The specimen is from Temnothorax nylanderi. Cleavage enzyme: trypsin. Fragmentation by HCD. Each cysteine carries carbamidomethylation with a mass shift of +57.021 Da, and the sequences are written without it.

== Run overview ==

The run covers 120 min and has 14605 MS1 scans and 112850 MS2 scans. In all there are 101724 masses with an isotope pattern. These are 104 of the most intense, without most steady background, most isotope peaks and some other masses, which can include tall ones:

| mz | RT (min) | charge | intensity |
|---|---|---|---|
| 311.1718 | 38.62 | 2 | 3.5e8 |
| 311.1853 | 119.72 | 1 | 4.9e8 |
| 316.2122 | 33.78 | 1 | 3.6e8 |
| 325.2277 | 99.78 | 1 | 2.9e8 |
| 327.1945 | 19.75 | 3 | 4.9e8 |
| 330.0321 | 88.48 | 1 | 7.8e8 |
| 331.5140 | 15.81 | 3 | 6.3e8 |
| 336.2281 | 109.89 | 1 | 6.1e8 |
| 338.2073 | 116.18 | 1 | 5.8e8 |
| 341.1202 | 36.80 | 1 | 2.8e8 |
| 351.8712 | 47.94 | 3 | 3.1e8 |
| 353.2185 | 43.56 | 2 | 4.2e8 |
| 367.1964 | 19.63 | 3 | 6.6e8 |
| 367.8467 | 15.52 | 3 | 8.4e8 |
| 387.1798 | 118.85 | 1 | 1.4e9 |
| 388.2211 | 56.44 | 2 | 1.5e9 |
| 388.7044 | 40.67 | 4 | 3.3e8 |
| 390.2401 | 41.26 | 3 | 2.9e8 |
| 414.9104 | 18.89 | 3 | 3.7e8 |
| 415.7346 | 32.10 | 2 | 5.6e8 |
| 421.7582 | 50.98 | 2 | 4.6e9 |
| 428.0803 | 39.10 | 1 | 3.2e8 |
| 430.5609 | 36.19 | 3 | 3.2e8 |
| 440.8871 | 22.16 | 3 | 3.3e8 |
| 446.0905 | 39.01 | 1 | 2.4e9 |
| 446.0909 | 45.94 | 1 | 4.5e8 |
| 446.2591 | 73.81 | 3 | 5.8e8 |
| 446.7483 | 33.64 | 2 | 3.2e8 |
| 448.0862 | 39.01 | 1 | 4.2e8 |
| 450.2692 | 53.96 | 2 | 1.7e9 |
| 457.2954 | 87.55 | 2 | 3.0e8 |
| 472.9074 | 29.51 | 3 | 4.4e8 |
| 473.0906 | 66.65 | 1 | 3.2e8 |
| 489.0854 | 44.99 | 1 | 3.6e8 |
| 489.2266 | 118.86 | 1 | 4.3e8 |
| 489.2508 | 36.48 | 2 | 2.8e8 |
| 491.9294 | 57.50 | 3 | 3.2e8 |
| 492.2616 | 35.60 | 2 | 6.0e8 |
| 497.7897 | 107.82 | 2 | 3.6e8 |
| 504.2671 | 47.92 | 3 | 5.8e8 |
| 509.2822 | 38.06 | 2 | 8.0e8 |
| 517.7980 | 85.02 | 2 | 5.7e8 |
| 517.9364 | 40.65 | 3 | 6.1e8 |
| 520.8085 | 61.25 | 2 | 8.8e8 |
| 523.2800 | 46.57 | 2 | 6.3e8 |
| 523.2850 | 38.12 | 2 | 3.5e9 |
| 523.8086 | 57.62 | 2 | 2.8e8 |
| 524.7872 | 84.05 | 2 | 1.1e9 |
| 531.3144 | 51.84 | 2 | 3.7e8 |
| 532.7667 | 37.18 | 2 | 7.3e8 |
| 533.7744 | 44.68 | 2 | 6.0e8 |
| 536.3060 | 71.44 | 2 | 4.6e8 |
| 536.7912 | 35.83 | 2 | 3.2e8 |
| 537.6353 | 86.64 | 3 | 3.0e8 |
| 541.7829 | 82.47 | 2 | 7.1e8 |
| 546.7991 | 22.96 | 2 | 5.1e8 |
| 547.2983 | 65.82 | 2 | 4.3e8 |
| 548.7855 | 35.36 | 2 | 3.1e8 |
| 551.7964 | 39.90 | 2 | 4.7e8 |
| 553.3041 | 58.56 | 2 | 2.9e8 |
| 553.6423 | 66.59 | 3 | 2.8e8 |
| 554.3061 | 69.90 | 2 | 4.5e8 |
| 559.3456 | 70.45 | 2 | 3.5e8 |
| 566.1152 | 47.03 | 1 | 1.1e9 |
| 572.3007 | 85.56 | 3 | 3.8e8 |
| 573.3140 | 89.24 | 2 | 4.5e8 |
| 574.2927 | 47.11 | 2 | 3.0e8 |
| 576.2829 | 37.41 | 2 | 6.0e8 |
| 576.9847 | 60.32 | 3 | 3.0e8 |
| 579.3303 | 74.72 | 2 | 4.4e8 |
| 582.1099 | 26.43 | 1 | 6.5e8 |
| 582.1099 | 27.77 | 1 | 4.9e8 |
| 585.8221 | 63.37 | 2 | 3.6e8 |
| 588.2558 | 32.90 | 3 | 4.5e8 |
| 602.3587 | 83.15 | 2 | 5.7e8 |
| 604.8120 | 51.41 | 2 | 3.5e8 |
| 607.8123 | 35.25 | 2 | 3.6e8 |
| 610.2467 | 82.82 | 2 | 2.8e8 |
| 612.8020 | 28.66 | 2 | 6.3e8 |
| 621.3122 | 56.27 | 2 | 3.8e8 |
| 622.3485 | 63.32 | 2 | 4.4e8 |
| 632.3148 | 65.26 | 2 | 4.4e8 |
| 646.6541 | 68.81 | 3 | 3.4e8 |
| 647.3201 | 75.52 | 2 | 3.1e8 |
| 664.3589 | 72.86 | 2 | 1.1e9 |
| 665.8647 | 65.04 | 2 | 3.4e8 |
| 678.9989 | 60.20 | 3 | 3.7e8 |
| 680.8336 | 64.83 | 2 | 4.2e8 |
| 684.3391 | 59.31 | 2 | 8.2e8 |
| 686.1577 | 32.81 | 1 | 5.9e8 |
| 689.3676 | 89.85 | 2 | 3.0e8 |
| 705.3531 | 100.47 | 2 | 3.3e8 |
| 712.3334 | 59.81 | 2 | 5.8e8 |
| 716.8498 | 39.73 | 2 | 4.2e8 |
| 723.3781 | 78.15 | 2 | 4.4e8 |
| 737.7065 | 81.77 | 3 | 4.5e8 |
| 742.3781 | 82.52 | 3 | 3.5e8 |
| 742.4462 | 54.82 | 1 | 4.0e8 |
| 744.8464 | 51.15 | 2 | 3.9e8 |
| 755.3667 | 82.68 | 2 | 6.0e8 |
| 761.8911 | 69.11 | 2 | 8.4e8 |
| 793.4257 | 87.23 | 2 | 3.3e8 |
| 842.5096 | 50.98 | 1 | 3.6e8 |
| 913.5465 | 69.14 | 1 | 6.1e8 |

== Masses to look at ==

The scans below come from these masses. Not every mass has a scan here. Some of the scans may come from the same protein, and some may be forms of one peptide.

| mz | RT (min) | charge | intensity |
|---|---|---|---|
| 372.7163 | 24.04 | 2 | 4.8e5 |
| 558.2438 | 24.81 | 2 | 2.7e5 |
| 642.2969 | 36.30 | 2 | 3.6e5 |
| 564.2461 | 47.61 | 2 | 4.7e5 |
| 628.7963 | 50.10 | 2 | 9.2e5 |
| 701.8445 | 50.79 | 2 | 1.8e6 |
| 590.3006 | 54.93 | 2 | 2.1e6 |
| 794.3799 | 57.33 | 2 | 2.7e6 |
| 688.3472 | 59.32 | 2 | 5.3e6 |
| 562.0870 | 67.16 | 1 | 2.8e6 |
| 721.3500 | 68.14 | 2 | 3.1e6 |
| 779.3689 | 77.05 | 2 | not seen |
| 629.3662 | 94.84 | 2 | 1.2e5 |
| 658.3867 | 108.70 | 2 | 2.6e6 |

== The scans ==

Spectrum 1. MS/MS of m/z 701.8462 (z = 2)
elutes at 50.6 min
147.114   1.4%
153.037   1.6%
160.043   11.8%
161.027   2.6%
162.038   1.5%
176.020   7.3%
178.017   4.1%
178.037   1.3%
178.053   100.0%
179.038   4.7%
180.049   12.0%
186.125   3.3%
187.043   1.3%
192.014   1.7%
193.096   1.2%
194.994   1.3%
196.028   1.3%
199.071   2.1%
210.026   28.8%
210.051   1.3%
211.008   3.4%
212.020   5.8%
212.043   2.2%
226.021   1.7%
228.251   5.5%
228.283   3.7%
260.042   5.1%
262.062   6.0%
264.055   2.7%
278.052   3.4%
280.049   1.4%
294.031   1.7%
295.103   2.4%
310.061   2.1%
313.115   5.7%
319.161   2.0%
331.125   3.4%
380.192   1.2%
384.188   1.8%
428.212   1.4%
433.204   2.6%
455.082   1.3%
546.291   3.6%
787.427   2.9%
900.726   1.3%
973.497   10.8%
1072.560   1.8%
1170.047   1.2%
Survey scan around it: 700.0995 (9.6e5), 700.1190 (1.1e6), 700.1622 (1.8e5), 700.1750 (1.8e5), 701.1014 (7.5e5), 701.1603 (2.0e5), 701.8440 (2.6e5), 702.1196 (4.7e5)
First choice: ESNVGELQLNGDK
Reliability: fairly confident, 90%
Alternatives: none close
Annotation: 147.114 (y1); 199.071 (b2-H2O); 313.115 (b3-H2O); 319.161 (y3); 331.125 (b3); 433.204 (y4); 546.291 (y5); 787.427 (y7); 973.497 (y9); 1072.560 (y10)

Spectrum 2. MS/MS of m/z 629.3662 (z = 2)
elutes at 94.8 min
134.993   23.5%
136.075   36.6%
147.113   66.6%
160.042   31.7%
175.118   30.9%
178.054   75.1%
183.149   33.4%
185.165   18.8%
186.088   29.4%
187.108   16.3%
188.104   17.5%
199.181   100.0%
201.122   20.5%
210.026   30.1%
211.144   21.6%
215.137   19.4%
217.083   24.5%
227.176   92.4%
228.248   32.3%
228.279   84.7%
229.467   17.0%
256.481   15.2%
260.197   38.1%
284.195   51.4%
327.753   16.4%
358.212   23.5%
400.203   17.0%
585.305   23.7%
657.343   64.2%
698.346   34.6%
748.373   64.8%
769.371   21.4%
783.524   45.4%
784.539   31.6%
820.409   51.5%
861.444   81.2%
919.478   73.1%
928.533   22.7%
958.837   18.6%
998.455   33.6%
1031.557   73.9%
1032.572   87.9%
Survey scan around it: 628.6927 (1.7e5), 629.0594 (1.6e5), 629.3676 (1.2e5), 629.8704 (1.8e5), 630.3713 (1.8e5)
First choice: unassigned

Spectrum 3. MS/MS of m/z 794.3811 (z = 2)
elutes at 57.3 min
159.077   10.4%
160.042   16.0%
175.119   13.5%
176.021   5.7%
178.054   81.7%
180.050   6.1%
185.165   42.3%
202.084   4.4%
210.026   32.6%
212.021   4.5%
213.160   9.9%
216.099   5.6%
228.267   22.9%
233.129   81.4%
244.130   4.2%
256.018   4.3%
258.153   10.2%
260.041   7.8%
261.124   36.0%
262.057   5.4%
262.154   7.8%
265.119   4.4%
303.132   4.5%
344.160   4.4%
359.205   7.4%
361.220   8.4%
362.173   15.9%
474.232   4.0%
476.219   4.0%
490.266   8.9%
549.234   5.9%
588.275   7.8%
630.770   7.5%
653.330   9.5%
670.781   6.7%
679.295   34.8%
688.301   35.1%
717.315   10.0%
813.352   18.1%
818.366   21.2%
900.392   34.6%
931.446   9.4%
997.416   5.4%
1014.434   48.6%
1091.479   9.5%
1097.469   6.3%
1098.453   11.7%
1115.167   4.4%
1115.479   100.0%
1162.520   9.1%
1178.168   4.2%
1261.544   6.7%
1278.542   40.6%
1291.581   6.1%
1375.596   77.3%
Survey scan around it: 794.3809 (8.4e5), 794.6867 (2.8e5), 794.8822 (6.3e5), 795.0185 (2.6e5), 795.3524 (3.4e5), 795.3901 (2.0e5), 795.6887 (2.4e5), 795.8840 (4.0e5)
First choice: IVPYTNSCYEVSR
Reliability: confident, 99%
Alternatives: none close
Annotation: 175.119 (y1); 185.165 (a2); 202.084 (int. NS); 213.160 (b2); 216.099 (int. TN); 233.129 (int. PY-CO); 261.124 (int. PY); 262.154 (y2); 265.119 (int. YT); 303.132 (int. TNS); 344.160 (int. PYT-H2O); 361.220 (y3); 362.173 (int. PYT); 490.266 (y4); 549.234 (y9-H2O 2+); 630.770 (y10-H2O 2+); 653.330 (y5); 679.295 (y11-H2O 2+); 688.301 (y11 2+); 813.352 (y6); 900.392 (y7); 997.416 (y8-NH3); 1014.434 (y8); 1097.469 (y9-H2O); 1098.453 (y9-NH3); 1115.479 (y9); 1278.542 (y10); 1375.596 (y11)

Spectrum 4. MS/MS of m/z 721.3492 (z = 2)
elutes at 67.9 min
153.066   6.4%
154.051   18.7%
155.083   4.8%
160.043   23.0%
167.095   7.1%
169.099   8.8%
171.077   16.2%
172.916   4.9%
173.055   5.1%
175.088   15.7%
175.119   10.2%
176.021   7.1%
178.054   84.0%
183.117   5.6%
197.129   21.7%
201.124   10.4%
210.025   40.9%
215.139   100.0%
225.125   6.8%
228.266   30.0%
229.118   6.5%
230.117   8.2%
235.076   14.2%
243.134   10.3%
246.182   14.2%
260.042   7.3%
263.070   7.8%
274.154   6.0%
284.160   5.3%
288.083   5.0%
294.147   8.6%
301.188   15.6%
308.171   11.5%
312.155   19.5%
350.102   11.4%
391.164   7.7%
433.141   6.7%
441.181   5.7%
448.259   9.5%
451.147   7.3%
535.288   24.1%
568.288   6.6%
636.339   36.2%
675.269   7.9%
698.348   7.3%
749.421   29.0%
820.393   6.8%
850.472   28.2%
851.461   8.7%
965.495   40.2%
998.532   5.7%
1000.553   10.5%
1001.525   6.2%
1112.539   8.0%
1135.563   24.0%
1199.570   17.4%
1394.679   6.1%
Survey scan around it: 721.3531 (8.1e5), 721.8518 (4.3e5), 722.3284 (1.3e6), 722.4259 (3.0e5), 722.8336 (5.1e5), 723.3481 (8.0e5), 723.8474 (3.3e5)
First choice: none found

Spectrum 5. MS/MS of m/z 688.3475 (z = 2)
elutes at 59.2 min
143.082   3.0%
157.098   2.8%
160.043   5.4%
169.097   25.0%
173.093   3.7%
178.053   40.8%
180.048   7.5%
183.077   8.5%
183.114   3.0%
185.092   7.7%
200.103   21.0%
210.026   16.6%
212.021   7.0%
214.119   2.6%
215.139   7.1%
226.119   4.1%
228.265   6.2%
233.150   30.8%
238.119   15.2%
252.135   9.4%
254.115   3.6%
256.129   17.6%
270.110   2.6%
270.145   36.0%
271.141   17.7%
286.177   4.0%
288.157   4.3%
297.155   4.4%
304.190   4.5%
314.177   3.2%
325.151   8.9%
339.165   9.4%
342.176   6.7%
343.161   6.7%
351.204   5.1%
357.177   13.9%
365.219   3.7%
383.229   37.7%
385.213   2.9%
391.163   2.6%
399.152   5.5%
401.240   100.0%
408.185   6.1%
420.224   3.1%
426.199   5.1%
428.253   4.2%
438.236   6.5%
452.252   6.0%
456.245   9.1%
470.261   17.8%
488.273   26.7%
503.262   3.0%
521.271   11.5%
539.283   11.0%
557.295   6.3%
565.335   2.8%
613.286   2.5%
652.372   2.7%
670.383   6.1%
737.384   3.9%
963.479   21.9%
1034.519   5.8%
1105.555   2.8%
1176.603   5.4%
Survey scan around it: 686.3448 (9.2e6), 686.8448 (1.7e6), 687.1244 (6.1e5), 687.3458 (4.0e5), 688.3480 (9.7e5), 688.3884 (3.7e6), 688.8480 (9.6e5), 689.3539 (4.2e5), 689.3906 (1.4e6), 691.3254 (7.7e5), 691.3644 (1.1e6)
First choice: AQAAAPEGDTIFGK
Reliability: confident, 98%
Alternatives: none close
Annotation: 183.077 (b2-NH3); 200.103 (b2); 254.115 (b3-NH3); 271.141 (b3); 325.151 (b4-NH3); 342.176 (b4); 351.204 (y3); 565.335 (y5); 737.384 (y7); 963.479 (y9); 1034.519 (y10); 1105.555 (y11); 1176.603 (y12)

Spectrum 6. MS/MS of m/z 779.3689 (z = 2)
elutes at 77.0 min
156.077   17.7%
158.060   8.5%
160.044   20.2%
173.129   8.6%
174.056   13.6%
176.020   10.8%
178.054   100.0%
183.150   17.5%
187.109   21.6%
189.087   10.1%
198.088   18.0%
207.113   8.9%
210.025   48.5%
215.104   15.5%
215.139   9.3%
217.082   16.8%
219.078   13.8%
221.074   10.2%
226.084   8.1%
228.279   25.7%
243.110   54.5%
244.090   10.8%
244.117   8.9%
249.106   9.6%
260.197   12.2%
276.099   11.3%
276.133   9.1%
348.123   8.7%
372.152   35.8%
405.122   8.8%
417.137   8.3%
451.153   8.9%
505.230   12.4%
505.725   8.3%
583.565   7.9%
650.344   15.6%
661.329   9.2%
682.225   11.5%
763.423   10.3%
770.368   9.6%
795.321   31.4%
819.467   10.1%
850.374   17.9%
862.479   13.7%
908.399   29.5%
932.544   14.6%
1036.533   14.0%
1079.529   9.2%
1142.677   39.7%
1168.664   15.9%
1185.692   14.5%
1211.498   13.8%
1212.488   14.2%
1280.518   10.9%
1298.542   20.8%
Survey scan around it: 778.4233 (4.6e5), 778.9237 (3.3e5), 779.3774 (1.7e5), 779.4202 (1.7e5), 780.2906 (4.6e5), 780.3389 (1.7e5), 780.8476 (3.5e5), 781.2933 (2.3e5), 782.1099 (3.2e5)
First choice: M[Oxidation]FS[Dehydrated]SACIITSDSIK
Reliability: doubtful, 10%
Alternatives: M[Oxidation]FSS[Dehydrated]ACIITSDSIK - doubtful, 10%; other - leaning, 80%
The doubt is over which residue is modified.
Annotation for the leading candidate: 260.197 (y2); 650.344 (y6); 682.225 (b6); 763.423 (y7); 770.368 (prec-H2O 2+); 795.321 (b7); 908.399 (b8); 1036.533 (y9); 1211.498 (b11); 1280.518 (b12-H2O); 1298.542 (b12)

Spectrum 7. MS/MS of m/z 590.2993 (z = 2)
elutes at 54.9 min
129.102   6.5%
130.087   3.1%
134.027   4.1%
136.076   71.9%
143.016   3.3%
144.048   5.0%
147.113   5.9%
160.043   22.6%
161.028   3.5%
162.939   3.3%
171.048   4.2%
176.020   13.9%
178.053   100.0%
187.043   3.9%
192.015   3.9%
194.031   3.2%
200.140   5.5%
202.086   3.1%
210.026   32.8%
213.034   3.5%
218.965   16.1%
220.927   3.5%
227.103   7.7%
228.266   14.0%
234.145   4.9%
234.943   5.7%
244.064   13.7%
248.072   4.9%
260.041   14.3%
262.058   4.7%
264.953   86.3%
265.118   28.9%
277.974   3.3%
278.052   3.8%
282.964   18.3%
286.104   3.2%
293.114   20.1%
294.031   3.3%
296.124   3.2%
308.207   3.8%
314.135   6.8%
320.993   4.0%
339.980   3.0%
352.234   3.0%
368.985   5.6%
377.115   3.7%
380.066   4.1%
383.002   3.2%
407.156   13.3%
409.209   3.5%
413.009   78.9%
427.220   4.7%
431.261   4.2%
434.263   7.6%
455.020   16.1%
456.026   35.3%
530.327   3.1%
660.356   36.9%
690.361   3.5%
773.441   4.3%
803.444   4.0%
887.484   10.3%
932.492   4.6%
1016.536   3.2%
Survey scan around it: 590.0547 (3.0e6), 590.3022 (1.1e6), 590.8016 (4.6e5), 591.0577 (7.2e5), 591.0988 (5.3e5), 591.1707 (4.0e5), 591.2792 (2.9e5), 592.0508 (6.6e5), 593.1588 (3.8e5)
First choice: YENLPESLSK
Reliability: confident, 99%
Alternatives: none close
Annotation: 129.102 (y1-H2O); 130.087 (y1-NH3); 136.076 (immonium Y); 147.113 (y1); 234.145 (y2); 265.118 (a2); 293.114 (b2); 296.124 (int. PES-H2O); 314.135 (int. PES); 407.156 (b3); 427.220 (int. LPES); 434.263 (y4); 660.356 (y6); 773.441 (y7); 887.484 (y8); 1016.536 (y9)
Probably co-isolated: SCELCVGNIK (2+, m/z 590.28): 248.072 (b2); 377.115 (b3); 431.261 (y4); 690.361 (y6); 803.444 (y7); 932.492 (y8)

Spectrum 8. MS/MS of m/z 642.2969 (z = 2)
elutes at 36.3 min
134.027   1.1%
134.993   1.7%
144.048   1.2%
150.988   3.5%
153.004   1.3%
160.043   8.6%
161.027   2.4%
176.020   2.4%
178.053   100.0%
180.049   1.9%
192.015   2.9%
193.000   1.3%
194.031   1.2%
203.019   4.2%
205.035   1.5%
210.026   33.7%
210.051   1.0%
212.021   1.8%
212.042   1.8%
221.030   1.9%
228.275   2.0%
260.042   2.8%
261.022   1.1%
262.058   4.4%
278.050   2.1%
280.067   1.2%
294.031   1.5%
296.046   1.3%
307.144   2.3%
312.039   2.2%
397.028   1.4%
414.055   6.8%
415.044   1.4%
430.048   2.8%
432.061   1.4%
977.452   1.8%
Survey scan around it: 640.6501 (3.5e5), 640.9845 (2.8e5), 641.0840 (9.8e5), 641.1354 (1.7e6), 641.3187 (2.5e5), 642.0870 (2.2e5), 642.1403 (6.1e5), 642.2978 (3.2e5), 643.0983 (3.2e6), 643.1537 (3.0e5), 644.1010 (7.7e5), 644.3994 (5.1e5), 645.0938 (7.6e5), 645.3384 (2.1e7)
First choice: RTSWPYGECK
Reliability: tentative, 60%
Alternatives: other - tentative, 40%
Annotation: 307.144 (y2); 977.452 (b8)

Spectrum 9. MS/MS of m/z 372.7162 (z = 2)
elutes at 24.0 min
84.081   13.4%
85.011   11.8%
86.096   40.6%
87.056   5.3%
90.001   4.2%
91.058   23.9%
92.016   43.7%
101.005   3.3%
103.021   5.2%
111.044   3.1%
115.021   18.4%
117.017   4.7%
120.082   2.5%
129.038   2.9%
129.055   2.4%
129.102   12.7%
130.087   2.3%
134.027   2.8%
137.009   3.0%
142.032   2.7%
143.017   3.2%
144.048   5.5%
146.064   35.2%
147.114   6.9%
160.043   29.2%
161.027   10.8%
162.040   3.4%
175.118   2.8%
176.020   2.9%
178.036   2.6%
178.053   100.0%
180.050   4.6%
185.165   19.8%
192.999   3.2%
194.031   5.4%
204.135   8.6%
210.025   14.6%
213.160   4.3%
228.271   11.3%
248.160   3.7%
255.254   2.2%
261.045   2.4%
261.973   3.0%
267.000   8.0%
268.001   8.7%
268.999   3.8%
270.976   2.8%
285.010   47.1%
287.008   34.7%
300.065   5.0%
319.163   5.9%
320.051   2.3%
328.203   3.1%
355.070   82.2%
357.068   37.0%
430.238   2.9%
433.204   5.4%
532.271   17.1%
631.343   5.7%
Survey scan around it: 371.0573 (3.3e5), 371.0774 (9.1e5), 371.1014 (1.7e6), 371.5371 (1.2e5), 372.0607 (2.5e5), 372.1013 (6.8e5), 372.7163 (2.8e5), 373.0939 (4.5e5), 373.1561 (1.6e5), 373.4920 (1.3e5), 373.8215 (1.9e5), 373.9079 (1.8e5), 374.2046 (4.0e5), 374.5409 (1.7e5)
First choice: LVVNDGK
Reliability: confident, 99%
Alternatives: none close
Annotation: 84.081 (immonium K-NH3); 86.096 (immonium L/I); 87.056 (immonium N); 129.102 (y1-H2O); 130.087 (y1-NH3); 147.114 (y1); 185.165 (a2); 204.135 (y2); 213.160 (b2); 319.163 (y3); 433.204 (y4); 532.271 (y5); 631.343 (y6)

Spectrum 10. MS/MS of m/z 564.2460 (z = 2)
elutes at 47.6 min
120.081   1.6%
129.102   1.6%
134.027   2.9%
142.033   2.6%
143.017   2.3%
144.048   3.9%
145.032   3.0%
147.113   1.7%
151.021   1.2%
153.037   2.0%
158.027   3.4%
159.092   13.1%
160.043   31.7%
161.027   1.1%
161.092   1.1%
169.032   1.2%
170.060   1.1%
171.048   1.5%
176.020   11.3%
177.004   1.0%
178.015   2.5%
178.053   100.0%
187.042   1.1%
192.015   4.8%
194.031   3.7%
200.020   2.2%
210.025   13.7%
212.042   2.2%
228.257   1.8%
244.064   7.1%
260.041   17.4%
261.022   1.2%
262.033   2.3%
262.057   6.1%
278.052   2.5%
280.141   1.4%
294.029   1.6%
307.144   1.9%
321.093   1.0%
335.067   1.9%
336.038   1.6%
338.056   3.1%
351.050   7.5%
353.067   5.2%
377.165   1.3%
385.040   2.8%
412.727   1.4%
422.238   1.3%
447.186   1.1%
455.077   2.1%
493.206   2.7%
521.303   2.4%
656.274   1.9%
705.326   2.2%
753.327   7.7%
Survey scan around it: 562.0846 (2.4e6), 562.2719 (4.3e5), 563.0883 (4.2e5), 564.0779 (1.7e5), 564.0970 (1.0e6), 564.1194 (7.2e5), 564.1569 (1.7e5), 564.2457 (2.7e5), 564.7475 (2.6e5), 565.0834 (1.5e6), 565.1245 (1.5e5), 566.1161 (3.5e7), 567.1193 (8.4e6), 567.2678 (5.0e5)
First choice: TSWPYGECK
Reliability: leaning, 80%
Alternatives: other - doubtful, 20%
Annotation: 129.102 (y1-H2O); 147.113 (y1); 159.092 (immonium W); 161.092 (a2); 307.144 (y2); 377.165 (y6 2+); 493.206 (y4); 656.274 (y5); 753.327 (y6)

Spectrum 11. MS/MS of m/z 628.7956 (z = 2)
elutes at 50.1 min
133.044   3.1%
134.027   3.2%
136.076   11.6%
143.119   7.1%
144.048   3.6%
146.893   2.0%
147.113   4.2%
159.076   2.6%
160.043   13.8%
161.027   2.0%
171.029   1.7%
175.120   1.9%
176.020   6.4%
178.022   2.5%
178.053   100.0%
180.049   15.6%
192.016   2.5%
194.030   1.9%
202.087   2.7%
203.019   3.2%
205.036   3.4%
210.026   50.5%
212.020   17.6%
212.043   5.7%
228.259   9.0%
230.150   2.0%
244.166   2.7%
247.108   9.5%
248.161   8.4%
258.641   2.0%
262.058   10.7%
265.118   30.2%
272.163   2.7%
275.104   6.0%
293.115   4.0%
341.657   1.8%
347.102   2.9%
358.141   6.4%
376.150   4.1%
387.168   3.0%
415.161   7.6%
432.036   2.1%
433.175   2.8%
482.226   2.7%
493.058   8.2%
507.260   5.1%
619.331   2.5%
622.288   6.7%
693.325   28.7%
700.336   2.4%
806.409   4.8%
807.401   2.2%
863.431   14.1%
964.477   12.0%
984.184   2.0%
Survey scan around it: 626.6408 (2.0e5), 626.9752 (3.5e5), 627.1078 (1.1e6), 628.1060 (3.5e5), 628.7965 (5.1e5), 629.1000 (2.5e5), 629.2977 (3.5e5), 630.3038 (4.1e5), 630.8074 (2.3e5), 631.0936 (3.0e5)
First choice: EYTGIADCVTK
Reliability: confident, 99%
Alternatives: none close
Annotation: 133.044 (immonium C(cam)); 136.076 (immonium Y); 147.113 (y1); 230.150 (y2-H2O); 248.161 (y2); 265.118 (a2); 272.163 (int. TGI); 275.104 (b2-H2O); 293.115 (b2); 347.102 (int. ADC); 376.150 (b3-H2O); 433.175 (b4-H2O); 507.260 (y4); 622.288 (y5); 693.325 (y6); 806.409 (y7); 863.431 (y8); 964.477 (y9)

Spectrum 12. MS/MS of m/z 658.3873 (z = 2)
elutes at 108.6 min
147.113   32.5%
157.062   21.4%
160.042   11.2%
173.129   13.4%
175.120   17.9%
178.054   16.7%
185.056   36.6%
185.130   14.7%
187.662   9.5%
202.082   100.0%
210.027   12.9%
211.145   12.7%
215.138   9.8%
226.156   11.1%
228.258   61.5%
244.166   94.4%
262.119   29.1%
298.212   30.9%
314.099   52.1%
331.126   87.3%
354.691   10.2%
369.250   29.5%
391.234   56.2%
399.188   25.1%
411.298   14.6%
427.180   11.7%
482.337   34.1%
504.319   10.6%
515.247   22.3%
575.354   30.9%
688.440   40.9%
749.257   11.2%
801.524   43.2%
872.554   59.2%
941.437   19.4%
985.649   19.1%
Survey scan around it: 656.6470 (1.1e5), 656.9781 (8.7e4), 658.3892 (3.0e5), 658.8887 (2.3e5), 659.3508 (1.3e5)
First choice: SNELAIIAIFPK
Reliability: confident, 99%
Alternatives: none close
Annotation: 147.113 (y1); 185.056 (b2-NH3); 185.130 (int. LA); 202.082 (b2); 226.156 (y2-H2O); 244.166 (y2); 298.212 (int. LAI); 314.099 (b3-NH3); 331.126 (b3); 369.250 (int. AIIA); 391.234 (y3); 411.298 (int. LAII); 427.180 (b4-NH3); 504.319 (y4); 515.247 (b5); 575.354 (y5); 688.440 (y6); 801.524 (y7); 872.554 (y8); 985.649 (y9)

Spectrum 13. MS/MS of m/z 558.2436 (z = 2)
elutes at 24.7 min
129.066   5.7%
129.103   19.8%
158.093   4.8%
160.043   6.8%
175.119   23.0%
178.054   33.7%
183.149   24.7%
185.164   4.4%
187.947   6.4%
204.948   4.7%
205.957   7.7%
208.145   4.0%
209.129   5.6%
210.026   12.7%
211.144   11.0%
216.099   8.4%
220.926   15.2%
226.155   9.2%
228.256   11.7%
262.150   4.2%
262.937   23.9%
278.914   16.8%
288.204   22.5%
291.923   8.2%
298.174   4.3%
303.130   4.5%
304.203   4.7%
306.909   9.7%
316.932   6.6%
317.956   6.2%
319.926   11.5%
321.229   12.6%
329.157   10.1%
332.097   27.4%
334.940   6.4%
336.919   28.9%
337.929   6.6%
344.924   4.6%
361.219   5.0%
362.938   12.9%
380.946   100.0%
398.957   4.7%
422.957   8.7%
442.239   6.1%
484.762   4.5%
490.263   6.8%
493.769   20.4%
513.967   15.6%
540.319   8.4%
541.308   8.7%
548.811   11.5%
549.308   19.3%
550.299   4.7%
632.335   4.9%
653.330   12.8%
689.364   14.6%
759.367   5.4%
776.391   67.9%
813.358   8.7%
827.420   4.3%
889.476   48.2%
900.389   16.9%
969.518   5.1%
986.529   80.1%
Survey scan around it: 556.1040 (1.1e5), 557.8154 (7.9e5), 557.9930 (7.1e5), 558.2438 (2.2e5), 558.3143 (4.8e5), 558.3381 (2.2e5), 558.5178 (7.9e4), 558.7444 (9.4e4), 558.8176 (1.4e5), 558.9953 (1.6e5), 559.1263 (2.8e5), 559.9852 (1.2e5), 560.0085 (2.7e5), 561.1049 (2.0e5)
Relative to scan 3, this peptide measures about 472.27 Da lighter. Shared peaks include scan 3's y1, y2, y3, y4, y5, y6 and y7.
First choice: TNSCYEVSR
Reliability: fairly confident, 90%
Alternatives: none close
Annotation: 158.093 (y1-NH3); 175.119 (y1); 216.099 (b2); 262.150 (y2); 303.130 (b3); 361.219 (y3); 490.263 (y4); 653.330 (y5); 813.358 (y6); 900.389 (y7)

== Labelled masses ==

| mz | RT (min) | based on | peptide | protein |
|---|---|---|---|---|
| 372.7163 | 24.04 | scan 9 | LVVNDGK | Histidine triad nucleotide-binding protein 1 (A0A6J1QDJ4) |
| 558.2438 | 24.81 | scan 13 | TNSCYEVSR | Uncharacterized protein LOC112459757 isoform X1 (A0A6J1QGM3) |
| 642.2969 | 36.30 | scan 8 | RTSWPYGECK (uncertain) | Uncharacterized protein LOC112459757 isoform X1 (A0A6J1QGM3), if the peptide is right |
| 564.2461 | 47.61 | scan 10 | TSWPYGECK (uncertain) | Uncharacterized protein LOC112459757 isoform X1 (A0A6J1QGM3), if the peptide is right |
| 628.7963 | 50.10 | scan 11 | EYTGIADCVTK | Tetratricopeptide repeat protein 28 (A0A4S2L301) |
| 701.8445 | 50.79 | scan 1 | ESNVGELQLNGDK | Uncharacterized protein LOC112459757 isoform X1 (A0A6J1QGM3) |
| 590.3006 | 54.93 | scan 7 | YENLPESLSK | Uncharacterized protein LOC112459757 isoform X1 (A0A6J1QGM3) |
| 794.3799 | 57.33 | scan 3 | IVPYTNSCYEVSR | Uncharacterized protein LOC112459757 isoform X1 (A0A6J1QGM3) |
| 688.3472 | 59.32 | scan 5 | AQAAAPEGDTIFGK | Histidine triad nucleotide-binding protein 1 (A0A6J1QDJ4) |
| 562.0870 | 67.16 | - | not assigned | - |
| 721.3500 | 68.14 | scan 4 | not assigned | - |
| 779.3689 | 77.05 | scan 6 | M[Oxidation]FS[Dehydrated]SACIITSDSIK (only a guess) | Uncharacterized protein LOC112459757 isoform X1 (A0A6J1QGM3), if the peptide is right |
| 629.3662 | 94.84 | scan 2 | not assigned | - |
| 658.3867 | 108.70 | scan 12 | SNELAIIAIFPK | Uncharacterized protein LOC112459757 isoform X1 (A0A6J1QGM3) |

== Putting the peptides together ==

- Scans 1, 3, 7, 12 and 13: 5 peptides of Uncharacterized protein LOC112459757 isoform X1 (LOC112459757, A0A6J1QGM3, Temnothorax curvispinosus). These scans cover residues 1157-1169, 1183-1192 and 1214-1238 of its 1420 residues. Scans 6, 8 and 10 may belong here too.
- Scans 5 and 9: 2 peptides of Histidine triad nucleotide-binding protein 1 (LOC112459511, A0A6J1QDJ4, Temnothorax curvispinosus). These scans cover residues 44-57 and 132-138 of its 162 residues.